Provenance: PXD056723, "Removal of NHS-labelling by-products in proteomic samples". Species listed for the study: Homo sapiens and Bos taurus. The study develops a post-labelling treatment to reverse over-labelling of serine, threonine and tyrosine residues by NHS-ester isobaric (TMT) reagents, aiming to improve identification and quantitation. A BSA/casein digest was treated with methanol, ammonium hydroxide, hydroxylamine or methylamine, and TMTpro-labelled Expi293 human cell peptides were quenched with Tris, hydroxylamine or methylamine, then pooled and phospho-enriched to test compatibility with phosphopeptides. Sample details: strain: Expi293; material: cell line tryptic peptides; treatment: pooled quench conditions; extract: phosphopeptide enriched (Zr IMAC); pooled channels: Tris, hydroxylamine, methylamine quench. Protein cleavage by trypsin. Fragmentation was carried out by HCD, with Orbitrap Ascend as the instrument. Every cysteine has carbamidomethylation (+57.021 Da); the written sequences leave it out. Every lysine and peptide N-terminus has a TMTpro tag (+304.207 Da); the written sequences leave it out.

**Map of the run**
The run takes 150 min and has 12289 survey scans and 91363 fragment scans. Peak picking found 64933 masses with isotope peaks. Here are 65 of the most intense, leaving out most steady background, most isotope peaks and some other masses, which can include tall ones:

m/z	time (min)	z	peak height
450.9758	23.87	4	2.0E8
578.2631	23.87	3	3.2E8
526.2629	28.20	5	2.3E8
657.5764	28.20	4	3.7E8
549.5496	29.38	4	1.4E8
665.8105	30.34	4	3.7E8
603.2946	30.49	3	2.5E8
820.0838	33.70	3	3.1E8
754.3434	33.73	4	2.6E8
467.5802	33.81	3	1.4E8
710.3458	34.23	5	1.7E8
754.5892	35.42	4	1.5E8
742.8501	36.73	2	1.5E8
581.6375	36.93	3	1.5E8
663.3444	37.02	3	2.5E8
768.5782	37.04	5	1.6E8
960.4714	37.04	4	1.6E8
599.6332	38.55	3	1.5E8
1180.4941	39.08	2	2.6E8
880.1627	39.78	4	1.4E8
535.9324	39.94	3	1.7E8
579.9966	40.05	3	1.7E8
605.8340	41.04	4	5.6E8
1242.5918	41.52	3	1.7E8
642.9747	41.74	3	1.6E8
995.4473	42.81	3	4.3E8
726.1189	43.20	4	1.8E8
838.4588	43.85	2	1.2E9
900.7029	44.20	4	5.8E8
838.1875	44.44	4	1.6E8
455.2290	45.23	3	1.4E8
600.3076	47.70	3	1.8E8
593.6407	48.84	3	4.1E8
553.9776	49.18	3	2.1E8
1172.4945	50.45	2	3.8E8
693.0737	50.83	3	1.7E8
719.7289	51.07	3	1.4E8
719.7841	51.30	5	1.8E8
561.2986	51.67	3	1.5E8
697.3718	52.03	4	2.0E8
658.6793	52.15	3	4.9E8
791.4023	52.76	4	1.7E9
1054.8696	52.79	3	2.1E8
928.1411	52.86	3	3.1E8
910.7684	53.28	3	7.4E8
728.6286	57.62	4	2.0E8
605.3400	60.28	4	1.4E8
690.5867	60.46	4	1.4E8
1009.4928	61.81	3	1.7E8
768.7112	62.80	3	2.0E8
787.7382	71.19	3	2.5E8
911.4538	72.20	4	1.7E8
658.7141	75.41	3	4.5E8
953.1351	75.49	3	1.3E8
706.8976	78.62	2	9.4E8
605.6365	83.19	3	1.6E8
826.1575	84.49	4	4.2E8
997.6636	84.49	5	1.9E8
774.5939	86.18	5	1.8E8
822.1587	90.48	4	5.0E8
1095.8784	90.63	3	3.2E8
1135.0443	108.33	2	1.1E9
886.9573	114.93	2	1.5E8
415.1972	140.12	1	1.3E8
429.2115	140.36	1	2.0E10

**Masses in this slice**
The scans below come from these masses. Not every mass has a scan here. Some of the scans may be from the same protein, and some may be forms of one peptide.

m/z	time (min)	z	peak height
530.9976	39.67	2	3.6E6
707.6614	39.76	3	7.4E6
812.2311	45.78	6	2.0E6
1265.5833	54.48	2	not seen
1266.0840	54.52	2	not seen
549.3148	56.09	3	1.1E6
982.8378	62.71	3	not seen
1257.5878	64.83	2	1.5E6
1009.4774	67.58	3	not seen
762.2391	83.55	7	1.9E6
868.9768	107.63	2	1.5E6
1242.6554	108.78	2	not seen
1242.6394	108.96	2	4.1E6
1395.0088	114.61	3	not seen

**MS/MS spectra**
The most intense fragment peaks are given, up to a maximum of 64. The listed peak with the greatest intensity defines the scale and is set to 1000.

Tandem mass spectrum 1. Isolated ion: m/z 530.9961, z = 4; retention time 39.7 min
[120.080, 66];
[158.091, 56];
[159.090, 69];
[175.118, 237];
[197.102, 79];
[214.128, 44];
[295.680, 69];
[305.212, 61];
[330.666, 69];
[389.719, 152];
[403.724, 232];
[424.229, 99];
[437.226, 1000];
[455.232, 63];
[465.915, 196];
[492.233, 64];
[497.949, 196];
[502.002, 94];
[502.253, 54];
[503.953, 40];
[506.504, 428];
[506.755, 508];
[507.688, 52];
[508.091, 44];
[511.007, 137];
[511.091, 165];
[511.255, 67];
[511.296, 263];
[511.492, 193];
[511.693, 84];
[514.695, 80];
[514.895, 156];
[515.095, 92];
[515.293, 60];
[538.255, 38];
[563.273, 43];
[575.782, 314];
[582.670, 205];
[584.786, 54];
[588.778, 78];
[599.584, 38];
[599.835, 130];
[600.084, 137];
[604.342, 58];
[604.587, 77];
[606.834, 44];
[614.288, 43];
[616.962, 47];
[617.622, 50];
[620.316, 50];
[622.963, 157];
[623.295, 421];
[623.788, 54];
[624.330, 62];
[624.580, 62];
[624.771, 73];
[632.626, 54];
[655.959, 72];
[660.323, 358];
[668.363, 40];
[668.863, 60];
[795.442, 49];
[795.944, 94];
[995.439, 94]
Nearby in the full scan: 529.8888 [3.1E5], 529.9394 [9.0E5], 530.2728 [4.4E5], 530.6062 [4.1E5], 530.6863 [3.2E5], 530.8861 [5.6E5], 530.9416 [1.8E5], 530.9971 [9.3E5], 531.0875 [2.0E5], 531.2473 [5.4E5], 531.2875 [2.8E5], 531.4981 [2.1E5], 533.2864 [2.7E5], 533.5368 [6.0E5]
Best match: TRTDS(ph)TSDGRPAWMR
P(correct): 0.95
Other possibilities: n/a
Source protein: Cytoplasmic dynein 1 heavy chain 1 (DYNC1H1, Q14204)
Peak annotations: 175.118 is y1, 492.233 is y3, 563.273 is y4, 660.323 is y5, 330.666 is y5^2, 437.226 is y7^2, 538.255 is y9^2, 588.778 is y10^2, 389.719 is b4^2, 624.771 is b8^2, 158.091 is y1-NH3, 424.229 is b5-H3PO4^2, 575.782 is b8-H3PO4^2, 506.504 is precursor-H3PO4^4, 214.128 is int(GR), 159.090 is immonium W, 305.212 is intact tag, 506.755 is precursor-H3PO4^4 13C

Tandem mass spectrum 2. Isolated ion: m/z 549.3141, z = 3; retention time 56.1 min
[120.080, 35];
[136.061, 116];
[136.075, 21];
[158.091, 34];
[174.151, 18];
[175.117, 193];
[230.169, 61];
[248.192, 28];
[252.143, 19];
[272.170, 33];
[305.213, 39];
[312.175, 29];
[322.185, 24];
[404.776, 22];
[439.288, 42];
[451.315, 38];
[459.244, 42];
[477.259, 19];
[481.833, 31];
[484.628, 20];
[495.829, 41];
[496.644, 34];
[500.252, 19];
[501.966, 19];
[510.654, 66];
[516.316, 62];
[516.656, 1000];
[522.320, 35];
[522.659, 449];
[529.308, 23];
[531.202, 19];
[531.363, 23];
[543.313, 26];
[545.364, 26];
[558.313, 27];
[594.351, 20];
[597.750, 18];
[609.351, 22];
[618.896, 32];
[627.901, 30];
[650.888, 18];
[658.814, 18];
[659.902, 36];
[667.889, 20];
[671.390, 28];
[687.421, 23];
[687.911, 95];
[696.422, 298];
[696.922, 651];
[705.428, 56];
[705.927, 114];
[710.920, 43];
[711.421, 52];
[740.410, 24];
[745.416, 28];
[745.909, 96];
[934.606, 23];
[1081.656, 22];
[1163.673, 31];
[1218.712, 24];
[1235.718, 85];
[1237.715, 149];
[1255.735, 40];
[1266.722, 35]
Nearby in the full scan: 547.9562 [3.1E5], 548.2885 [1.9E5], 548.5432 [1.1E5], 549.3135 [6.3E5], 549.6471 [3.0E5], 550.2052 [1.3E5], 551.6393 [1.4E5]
Best match: AKS(ph)IVFHR
P(correct): 0.99
Other possibilities: n/a
Source protein: GTP-binding nuclear protein Ran (RAN, P62826)
Peak annotations: 175.117 is y1, 312.175 is y2, 459.244 is y3, 558.313 is y4, 671.390 is y5, 404.776 is b2^2, 594.351 is b5^2, 667.889 is b6^2, 158.091 is y1-NH3, 740.410 is y6-H3PO4, 439.288 is b3-H3PO4^2, 495.829 is b4-H3PO4^2, 545.364 is b5-H3PO4^2, 618.896 is b6-H3PO4^2, 687.421 is b7-H3PO4^2, 516.656 is precursor-H3PO4^3, 543.313 is precursor-H2O^3, 120.080 is immonium F, 305.213 is intact tag

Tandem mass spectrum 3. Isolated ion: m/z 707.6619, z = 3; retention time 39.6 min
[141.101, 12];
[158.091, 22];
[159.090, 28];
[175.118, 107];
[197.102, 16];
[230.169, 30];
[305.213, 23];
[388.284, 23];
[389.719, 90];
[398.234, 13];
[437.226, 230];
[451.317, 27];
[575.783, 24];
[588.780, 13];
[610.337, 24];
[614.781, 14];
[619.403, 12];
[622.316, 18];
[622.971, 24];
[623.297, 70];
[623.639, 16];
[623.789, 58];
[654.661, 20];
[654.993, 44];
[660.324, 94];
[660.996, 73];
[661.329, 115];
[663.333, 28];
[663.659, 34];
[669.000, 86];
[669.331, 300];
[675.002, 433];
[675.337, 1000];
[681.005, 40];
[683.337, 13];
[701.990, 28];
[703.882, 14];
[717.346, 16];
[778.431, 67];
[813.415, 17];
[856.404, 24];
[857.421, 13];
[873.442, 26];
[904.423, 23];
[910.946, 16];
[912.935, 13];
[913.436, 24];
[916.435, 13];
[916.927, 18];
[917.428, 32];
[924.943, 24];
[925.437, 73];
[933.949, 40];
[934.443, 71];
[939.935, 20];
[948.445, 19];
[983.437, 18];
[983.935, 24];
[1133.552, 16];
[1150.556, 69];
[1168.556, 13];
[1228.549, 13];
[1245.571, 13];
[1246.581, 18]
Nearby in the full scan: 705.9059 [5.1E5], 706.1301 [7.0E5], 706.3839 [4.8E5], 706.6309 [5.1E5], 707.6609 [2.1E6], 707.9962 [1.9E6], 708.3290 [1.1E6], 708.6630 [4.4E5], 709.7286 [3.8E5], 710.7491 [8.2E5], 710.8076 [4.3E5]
Same neutral mass as scan 1, in a different charge state and at about the same time. The peaks in common include that scan's b4^2, y1, y5, y7^2 and y10^2.
Best match: TRTDS(ph)TSDGRPAWMR
P(correct): 0.80
Other possibilities: other [0.20]
Source protein: Cytoplasmic dynein 1 heavy chain 1 (DYNC1H1, Q14204), if the peptide is right
Peak annotations: 175.118 is y1, 660.324 is y5, 873.442 is y7, 437.226 is y7^2, 588.780 is y10^2, 778.431 is b4, 389.719 is b4^2, 158.091 is y1-NH3, 1245.571 is y11-H3PO4, 1150.556 is b8-H3PO4, 575.783 is b8-H3PO4^2, 924.943 is b14-H3PO4^2, 675.002 is precursor-H3PO4^3, 701.990 is precursor-NH3^3, 159.090 is immonium W, 305.213 is intact tag, 675.337 is precursor-H3PO4^3 13C, 1246.581 is y11-H3PO4 13C

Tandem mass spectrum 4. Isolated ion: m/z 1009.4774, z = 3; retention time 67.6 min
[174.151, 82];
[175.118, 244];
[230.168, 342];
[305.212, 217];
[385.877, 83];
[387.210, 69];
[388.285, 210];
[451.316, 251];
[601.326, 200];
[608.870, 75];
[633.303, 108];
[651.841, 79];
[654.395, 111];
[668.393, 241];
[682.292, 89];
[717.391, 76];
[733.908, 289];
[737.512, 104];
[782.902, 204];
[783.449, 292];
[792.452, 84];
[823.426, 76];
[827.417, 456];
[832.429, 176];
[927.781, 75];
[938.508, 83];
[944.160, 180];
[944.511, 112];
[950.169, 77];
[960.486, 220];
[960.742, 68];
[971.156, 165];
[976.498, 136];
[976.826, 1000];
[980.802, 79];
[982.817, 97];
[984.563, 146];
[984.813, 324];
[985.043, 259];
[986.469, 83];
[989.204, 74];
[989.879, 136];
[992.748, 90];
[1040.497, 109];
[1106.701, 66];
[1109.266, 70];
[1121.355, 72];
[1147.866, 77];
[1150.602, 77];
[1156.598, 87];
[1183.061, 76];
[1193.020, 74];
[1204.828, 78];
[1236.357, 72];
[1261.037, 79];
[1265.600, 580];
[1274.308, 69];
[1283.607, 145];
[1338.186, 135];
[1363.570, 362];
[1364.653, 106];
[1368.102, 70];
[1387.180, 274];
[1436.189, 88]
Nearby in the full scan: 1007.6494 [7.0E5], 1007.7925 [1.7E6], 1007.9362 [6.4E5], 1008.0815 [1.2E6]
Best match: KNSSQS(ph)LMVPQSGS(ph)PEPESIR
P(correct): 0.25
Other possibilities: KNSS(ph)QSLMVPQSGS(ph)PEPESIR [0.25]; KNS(ph)SQSLMVPQSGS(ph)PEPESIR [0.25]; KNSSQS(ph)LMVPQS(ph)GSPEPESIR [0.05]; other [0.20]
These differ only in where the modification sits.
Source protein: Multiple PDZ domain protein (MPDZ, O75970), if the peptide is right
Peak annotations (first sequence): 175.118 is y1, 601.326 is y5, 827.417 is y7, 1363.570 is y12, 682.292 is y12^2, 737.512 is b1, 717.391 is b7^2, 782.902 is b8^2, 832.429 is b9^2, 1040.497 is y10-H3PO4, 1265.600 is y12-H3PO4, 633.303 is y12-H3PO4^2, 1364.653 is y13-H3PO4, 651.841 is b6-H2O^2, 668.393 is b7-H3PO4^2, 733.908 is b8-H3PO4^2, 783.449 is b9-H3PO4^2, 823.426 is b9-H2O^2, 976.826 is precursor-H3PO4^3, 305.212 is intact tag

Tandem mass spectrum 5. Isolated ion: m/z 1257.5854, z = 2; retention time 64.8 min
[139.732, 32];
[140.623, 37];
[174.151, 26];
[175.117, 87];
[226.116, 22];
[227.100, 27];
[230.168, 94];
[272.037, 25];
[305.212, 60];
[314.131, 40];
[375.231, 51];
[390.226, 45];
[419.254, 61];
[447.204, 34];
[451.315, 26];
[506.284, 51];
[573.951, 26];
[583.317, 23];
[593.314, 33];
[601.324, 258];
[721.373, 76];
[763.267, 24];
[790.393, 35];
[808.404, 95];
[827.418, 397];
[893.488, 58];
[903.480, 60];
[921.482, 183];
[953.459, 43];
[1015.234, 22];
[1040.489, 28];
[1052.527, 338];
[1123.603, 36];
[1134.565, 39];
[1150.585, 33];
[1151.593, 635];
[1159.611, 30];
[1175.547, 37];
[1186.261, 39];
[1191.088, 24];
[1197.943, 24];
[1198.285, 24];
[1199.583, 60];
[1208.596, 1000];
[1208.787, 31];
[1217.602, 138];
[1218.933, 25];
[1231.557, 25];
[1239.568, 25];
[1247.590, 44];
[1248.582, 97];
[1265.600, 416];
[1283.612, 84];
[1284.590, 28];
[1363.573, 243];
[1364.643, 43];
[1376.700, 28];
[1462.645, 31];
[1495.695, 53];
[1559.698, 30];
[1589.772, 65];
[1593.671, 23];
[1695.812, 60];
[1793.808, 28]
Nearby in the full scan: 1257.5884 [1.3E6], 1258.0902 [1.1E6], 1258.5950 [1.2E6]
Best match: NSSQSLMVPQSGS(ph)PEPESIR
P(correct): 0.98
Other possibilities: n/a
Source protein: Multiple PDZ domain protein (MPDZ, O75970)
Peak annotations: 175.117 is y1, 375.231 is y3, 601.324 is y5, 827.418 is y7, 1363.573 is y12, 1462.645 is y13, 1593.671 is y14, 1793.808 is y16, 419.254 is b1, 506.284 is b2, 593.314 is b3, 721.373 is b4, 808.404 is b5, 921.482 is b6, 1052.527 is b7, 1151.593 is b8, 1376.700 is b10, 583.317 is y5-H2O, 953.459 is y9-H3PO4, 1040.489 is y10-H3PO4, 1265.600 is y12-H3PO4, 1495.695 is y14-H3PO4, 1695.812 is y16-H3PO4, 790.393 is b5-H2O, 903.480 is b6-H2O, 1134.565 is b8-NH3, 1589.772 is b13-H3PO4, 893.488 is a6, 1123.603 is a8, 1208.596 is precursor-H3PO4^2, 1248.582 is precursor-H2O^2, 226.116 is int(PQ), 227.100 is int(PE), 314.131 is int(PES), 305.212 is intact tag

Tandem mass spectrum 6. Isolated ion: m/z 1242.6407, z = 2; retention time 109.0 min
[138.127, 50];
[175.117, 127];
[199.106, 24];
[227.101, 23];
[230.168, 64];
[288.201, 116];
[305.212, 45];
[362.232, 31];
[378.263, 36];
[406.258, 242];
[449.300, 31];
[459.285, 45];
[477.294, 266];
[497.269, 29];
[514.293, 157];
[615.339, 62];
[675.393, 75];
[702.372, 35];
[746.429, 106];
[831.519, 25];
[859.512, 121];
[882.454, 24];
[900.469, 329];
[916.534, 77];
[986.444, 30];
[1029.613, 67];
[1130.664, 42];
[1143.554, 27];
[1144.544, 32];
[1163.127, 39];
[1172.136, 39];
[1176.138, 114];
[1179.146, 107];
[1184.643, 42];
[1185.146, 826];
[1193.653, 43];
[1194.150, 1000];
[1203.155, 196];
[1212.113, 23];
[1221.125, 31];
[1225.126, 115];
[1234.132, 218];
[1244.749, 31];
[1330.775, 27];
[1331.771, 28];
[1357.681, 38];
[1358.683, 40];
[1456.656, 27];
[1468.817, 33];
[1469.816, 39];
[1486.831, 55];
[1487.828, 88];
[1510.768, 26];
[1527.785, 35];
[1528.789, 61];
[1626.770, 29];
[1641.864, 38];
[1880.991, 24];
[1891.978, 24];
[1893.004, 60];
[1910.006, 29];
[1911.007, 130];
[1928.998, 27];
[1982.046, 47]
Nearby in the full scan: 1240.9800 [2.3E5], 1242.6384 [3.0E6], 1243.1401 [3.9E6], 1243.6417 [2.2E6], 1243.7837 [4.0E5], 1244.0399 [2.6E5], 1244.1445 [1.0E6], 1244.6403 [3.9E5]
Best match: TAPTALGITLSSS(ph)PTSTPELR
P(correct): 0.90
Other possibilities: TAPTALGITLSS(ph)SPTSTPELR [0.05]
These differ only in where the modification sits.
Source protein: Multiple PDZ domain protein (MPDZ, O75970)
Peak annotations (first sequence): 175.117 is y1, 288.201 is y2, 514.293 is y4, 615.339 is y5, 702.372 is y6, 900.469 is y8, 406.258 is b1, 477.294 is b2, 675.393 is b4, 746.429 is b5, 859.512 is b6, 916.534 is b7, 1029.613 is b8, 1130.664 is b9, 1330.775 is b11, 497.269 is y4-NH3, 882.454 is y8-H2O, 1143.554 is y11-H3PO4, 1357.681 is y13-H3PO4, 1527.785 is y15-H3PO4, 1910.006 is y19-H3PO4, 459.285 is b2-H2O, 1486.831 is b13-H3PO4, 378.263 is a1, 449.300 is a2, 831.519 is a6, 1193.653 is precursor-H3PO4^2, 1234.132 is precursor-NH3^2, 199.106 is int(PT), 227.101 is int(PE), 305.212 is intact tag, 1331.771 is b11 13C, 1358.683 is y13-H3PO4 13C, 1487.828 is b13-H3PO4 13C, 1528.789 is y15-H3PO4 13C

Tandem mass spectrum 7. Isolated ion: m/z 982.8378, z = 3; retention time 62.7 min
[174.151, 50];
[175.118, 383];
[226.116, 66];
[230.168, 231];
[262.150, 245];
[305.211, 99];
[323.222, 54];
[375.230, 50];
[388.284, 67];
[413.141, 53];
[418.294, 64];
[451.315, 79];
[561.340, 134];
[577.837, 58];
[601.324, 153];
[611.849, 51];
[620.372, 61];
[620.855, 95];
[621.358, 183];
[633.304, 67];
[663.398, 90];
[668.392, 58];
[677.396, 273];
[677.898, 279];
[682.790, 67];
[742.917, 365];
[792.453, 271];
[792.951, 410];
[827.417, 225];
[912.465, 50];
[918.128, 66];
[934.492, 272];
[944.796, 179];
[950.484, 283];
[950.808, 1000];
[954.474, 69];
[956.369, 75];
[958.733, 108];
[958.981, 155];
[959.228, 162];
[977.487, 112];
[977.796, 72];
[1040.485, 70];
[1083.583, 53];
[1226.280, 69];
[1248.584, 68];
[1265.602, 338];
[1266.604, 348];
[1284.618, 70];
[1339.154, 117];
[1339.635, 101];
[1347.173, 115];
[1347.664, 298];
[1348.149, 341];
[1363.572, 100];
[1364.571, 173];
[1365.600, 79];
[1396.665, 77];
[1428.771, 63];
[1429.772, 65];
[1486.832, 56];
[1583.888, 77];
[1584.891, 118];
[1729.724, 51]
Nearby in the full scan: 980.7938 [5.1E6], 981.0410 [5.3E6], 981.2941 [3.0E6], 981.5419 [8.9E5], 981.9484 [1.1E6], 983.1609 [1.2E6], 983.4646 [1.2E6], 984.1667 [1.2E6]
Compared with scan 5, this peptide measures about 432.34 Da heavier. The peaks in common include that scan's y1, y3, y5, y7 and y12.
Best match: KNSSQSLMVPQSGS(ph)PEPESIR
P(correct): 0.75
Other possibilities: KNSSQSLMVPQS(ph)GSPEPESIR [0.15]
These differ only in where the modification sits.
Source protein: Multiple PDZ domain protein (MPDZ, O75970)
Peak annotations (first sequence): 175.118 is y1, 375.230 is y3, 601.324 is y5, 827.417 is y7, 1363.572 is y12, 620.855 is b6^2, 677.396 is b7^2, 742.917 is b8^2, 1583.888 is b9, 792.453 is b9^2, 1040.485 is y10-H3PO4, 1265.602 is y12-H3PO4, 633.304 is y12-H3PO4^2, 611.849 is b6-H2O^2, 668.392 is b7-H2O^2, 305.211 is intact tag, 677.898 is b7^2 13C, 792.951 is b9^2 13C, 1266.604 is y12-H3PO4 13C, 1584.891 is b9 13C

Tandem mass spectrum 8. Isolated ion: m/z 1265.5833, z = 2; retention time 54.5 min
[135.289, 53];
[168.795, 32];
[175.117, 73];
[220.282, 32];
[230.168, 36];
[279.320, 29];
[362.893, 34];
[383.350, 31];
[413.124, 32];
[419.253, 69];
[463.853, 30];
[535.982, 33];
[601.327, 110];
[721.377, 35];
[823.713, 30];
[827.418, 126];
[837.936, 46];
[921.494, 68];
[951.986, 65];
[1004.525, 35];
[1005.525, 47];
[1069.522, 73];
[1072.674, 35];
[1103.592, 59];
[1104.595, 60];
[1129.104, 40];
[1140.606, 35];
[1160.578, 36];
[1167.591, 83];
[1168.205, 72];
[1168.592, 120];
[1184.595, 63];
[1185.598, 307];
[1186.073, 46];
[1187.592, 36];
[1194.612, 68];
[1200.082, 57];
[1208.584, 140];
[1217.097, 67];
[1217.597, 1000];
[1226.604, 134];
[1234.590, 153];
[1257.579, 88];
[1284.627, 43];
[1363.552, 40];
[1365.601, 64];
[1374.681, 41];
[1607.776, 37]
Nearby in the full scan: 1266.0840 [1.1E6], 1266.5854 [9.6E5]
Against scan 5, the neutral mass is about 16.00 Da heavier. Recurring here: scan 5's b1, b4, b6, y1, y5 and y7. Shifted by that mass: that scan's b8 to 1167.591.
Best match: NSSQSLM(ox)VPQSGS(ph)PEPESIR
P(correct): 0.80
Other possibilities: NSSQSLM(ox)VPQS(ph)GSPEPESIR [0.10]
These differ only in where the modification sits.
Source protein: Multiple PDZ domain protein (MPDZ, O75970)
Peak annotations (first sequence): 175.117 is y1, 601.327 is y5, 827.418 is y7, 419.253 is b1, 721.377 is b4, 921.494 is b6, 1167.591 is b8, 1004.525 is b7-CH4SO, 1103.592 is b8-CH4SO, 1374.681 is b10-H2O, 1104.595 is b8-CH4SO 13C

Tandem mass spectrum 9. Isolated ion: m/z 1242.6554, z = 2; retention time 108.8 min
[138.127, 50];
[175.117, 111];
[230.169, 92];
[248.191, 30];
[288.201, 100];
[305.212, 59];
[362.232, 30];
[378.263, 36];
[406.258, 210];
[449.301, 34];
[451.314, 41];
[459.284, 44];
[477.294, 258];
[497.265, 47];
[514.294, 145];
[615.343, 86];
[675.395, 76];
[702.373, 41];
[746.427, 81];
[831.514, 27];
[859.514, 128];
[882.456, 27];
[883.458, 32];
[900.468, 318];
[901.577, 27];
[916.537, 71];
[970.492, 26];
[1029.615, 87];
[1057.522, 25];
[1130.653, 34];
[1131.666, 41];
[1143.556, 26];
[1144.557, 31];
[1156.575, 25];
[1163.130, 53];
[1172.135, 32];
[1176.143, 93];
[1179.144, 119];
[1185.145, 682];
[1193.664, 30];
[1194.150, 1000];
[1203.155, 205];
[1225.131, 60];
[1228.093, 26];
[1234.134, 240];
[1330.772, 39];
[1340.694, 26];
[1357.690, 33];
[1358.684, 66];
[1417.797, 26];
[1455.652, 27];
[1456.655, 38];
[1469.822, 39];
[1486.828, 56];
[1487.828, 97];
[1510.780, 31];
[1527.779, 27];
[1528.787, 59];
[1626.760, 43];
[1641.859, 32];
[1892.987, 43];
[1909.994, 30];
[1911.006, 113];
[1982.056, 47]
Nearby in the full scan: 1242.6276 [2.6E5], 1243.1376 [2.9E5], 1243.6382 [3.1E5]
Same precursor as scan 6 and at about the same time. Shared peaks include scan 6's b9, b11, y1, y2, y4, y5, y6 and y8.
Best match: TAPTALGITLSSS(ph)PTSTPELR
P(correct): 0.90
Other possibilities: n/a
Source protein: Multiple PDZ domain protein (MPDZ, O75970)
Peak annotations: 175.117 is y1, 288.201 is y2, 514.294 is y4, 615.343 is y5, 702.373 is y6, 900.468 is y8, 1455.652 is y13, 406.258 is b1, 477.294 is b2, 675.395 is b4, 746.427 is b5, 859.514 is b6, 916.537 is b7, 1029.615 is b8, 1130.653 is b9, 1330.772 is b11, 1417.797 is b12, 497.265 is y4-NH3, 882.456 is y8-H2O, 883.458 is y8-NH3, 1143.556 is y11-H3PO4, 1357.690 is y13-H3PO4, 1527.779 is y15-H3PO4, 1909.994 is y19-H3PO4, 459.284 is b2-H2O, 1486.828 is b13-H3PO4, 378.263 is a1, 449.301 is a2, 831.514 is a6, 1193.664 is precursor-H3PO4^2, 1234.134 is precursor-NH3^2, 305.212 is intact tag, 1131.666 is b9 13C, 1144.557 is y11-H3PO4 13C, 1456.655 is y13 13C, 1487.828 is b13-H3PO4 13C

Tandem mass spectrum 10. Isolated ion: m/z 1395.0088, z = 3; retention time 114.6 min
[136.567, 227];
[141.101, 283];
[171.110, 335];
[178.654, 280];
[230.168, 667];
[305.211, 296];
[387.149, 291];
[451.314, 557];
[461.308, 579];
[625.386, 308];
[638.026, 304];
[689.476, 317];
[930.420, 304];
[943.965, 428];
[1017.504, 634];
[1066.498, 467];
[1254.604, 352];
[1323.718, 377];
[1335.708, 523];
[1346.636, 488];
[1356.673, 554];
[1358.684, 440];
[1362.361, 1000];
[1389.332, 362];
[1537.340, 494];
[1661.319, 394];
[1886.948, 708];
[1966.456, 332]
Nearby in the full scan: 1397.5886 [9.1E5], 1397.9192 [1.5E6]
Best match: RPSQSSQVSEGSLS(ph)SFTFPLSGSSTSESLESSSK
P(correct): 0.10
Other possibilities: RPSQSS(ph)QVSEGSLSSFTFPLSGSSTSESLESSSK [0.10]; RPSQSSQVSEGSLSS(ph)FTFPLSGSSTSESLESSSK [0.10]; RPSQS(ph)SQVSEGSLSSFTFPLSGSSTSESLESSSK [0.05]; other [0.65]
These differ only in where the modification sits.
Source protein: Multiple PDZ domain protein (MPDZ, O75970), if the peptide is right
Peak annotations (first sequence): 451.314 is y1, 625.386 is y3, 1358.684 is y10, 1886.948 is y16, 943.965 is y16^2, 1017.504 is y17^2, 461.308 is b1, 1066.498 is b17-H2O^2, 1362.361 is precursor-H3PO4^3, 1389.332 is precursor-NH3^3, 305.211 is intact tag

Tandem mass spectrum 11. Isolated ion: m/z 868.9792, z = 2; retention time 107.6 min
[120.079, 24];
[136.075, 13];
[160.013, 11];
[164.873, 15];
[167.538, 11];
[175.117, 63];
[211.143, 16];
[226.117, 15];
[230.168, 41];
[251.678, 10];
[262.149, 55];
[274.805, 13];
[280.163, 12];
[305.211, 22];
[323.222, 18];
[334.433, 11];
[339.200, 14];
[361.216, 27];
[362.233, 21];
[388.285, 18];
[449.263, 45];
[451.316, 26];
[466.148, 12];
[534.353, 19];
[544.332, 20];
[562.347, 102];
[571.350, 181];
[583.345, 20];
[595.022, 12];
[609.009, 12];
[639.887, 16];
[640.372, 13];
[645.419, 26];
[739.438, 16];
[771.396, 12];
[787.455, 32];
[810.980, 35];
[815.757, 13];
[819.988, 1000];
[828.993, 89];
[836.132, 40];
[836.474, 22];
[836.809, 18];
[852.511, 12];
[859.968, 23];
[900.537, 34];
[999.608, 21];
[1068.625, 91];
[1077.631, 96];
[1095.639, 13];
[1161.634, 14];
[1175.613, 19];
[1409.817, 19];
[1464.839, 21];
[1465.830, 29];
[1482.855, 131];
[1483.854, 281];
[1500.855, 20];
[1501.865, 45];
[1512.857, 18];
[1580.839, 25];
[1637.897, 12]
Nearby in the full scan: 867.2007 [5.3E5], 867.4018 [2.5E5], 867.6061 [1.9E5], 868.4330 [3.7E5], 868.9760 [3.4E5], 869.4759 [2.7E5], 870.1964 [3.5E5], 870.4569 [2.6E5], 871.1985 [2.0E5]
Best match: GSLPQLVS(ph)PIVSR
P(correct): 0.99
Other possibilities: n/a
Source protein: Multiple PDZ domain protein (MPDZ, O75970)
Peak annotations: 175.117 is y1, 262.149 is y2, 361.216 is y3, 571.350 is y5, 1175.613 is y10, 362.233 is b1, 449.263 is b2, 562.347 is b3, 787.455 is b5, 900.537 is b6, 999.608 is b7, 640.372 is y6-H3PO4, 739.438 is y7-H3PO4, 1077.631 is y10-H3PO4, 544.332 is b3-H2O, 1068.625 is b8-H3PO4, 534.353 is a3, 819.988 is precursor-H3PO4^2, 859.968 is precursor-H2O^2, 211.143 is int(LP), 226.117 is int(PQ), 339.200 is int(LPQ), 305.211 is intact tag

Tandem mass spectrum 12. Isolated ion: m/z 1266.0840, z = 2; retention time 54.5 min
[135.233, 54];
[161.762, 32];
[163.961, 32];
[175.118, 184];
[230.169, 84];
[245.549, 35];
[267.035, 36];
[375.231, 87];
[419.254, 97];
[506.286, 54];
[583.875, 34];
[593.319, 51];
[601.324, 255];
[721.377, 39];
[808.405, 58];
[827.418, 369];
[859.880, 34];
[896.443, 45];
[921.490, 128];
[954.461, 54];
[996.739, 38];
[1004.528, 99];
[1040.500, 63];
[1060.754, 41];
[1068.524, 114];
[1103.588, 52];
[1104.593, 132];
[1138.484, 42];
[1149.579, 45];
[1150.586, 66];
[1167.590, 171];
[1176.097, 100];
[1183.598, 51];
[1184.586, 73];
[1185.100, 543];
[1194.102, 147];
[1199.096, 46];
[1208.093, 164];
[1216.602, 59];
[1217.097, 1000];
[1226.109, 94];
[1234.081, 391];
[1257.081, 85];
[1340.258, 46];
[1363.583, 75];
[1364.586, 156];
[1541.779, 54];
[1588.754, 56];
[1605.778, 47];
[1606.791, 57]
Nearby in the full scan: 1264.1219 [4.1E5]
Best match: NSSQSLM(ox)VPQSGS(ph)PEPESIR selected as M+1
P(correct): 0.98
Other possibilities: n/a
Source protein: Multiple PDZ domain protein (MPDZ, O75970)
Peak annotations: 175.118 is y1, 375.231 is y3, 601.324 is y5, 827.418 is y7, 1363.583 is y12, 419.254 is b1, 506.286 is b2, 593.319 is b3, 721.377 is b4, 808.405 is b5, 921.490 is b6, 1068.524 is b7, 1167.590 is b8, 896.443 is y8-H3PO4, 1040.500 is y10-H3PO4, 1004.528 is b7-CH4SO, 1103.588 is b8-CH4SO, 1149.579 is b8-H2O, 1605.778 is b13-H3PO4, 1216.602 is precursor-H3PO4^2, 1257.081 is precursor-NH3^2, 1104.593 is b8-CH4SO 13C, 1150.586 is b8-H2O 13C, 1217.097 is precursor-H3PO4^2 13C, 1364.586 is y12 13C, 1606.791 is b13-H3PO4 13C

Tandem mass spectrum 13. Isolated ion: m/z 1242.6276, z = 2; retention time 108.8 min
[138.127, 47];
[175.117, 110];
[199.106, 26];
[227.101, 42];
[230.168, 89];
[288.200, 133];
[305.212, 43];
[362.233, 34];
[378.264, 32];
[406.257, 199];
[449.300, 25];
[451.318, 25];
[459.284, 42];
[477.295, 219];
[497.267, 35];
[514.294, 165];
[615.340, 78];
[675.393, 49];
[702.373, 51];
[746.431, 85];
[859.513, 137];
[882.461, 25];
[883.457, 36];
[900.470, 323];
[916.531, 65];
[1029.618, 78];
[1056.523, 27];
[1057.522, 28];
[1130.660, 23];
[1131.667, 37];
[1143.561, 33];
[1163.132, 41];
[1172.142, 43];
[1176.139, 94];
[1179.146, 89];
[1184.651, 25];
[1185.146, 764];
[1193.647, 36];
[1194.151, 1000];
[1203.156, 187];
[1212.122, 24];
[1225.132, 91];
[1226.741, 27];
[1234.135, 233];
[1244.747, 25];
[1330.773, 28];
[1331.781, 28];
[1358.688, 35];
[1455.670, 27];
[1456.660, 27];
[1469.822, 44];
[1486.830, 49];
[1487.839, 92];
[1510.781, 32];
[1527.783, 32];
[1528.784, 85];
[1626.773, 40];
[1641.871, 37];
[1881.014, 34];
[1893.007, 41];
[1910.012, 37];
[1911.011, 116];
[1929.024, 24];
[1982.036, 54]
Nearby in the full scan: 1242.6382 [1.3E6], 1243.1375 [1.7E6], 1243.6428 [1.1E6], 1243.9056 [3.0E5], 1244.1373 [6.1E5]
The same precursor as scan 6 and at about the same time. Shared peaks include scan 6's b9, b11, y1, y2, y4, y5, y6 and y8.
Best match: TAPTALGITLSSS(ph)PTSTPELR
P(correct): 0.85
Other possibilities: TAPTALGITLSS(ph)SPTSTPELR [0.05]
These differ only in where the modification sits.
Source protein: Multiple PDZ domain protein (MPDZ, O75970)
Peak annotations (first sequence): 175.117 is y1, 288.200 is y2, 514.294 is y4, 615.340 is y5, 702.373 is y6, 900.470 is y8, 1455.670 is y13, 406.257 is b1, 477.295 is b2, 675.393 is b4, 746.431 is b5, 859.513 is b6, 916.531 is b7, 1029.618 is b8, 1130.660 is b9, 1330.773 is b11, 497.267 is y4-NH3, 882.461 is y8-H2O, 1056.523 is y10-H3PO4, 1143.561 is y11-H3PO4, 1527.783 is y15-H3PO4, 1910.012 is y19-H3PO4, 459.284 is b2-H2O, 1486.830 is b13-H3PO4, 378.264 is a1, 449.300 is a2, 1193.647 is precursor-H3PO4^2, 1234.135 is precursor-NH3^2, 199.106 is int(PT), 227.101 is int(PE), 305.212 is intact tag, 1057.522 is y10-H3PO4 13C, 1331.781 is b11 13C

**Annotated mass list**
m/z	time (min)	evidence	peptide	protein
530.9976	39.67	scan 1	TRTDS(ph)TSDGRPAWMR	DYNC1H1
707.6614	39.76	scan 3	TRTDS(ph)TSDGRPAWMR (uncertain)	DYNC1H1, if the peptide is right
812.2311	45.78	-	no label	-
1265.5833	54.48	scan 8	NSSQSLM(ox)VPQSGS(ph)PEPESIR (site uncertain)	MPDZ
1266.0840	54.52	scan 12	NSSQSLM(ox)VPQSGS(ph)PEPESIR selected as M+1	MPDZ
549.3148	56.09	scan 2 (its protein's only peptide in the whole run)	AKS(ph)IVFHR	RAN (rests on one peptide)
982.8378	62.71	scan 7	KNSSQSLMVPQSGS(ph)PEPESIR (site uncertain)	MPDZ
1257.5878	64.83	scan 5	NSSQSLMVPQSGS(ph)PEPESIR	MPDZ
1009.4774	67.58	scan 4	KNSSQS(ph)LMVPQSGS(ph)PEPESIR (only a guess)	MPDZ, if the peptide is right
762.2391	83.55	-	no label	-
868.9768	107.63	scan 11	GSLPQLVS(ph)PIVSR	MPDZ
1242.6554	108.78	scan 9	TAPTALGITLSSS(ph)PTSTPELR	MPDZ
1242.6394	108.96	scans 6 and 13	TAPTALGITLSSS(ph)PTSTPELR (site uncertain)	MPDZ
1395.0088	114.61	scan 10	RPSQSSQVSEGSLS(ph)SFTFPLSGSSTSESLESSSK (only a guess)	MPDZ, if the peptide is right

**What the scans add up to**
- Scans 5, 6, 7, 8, 9, 11, 12 and 13: 4 peptides of Multiple PDZ domain protein (MPDZ, O75970). These scans cover residues 223-235, 342-362 and 1582-1602 of its 2070 residues. Scans 4 and 10 may belong here too.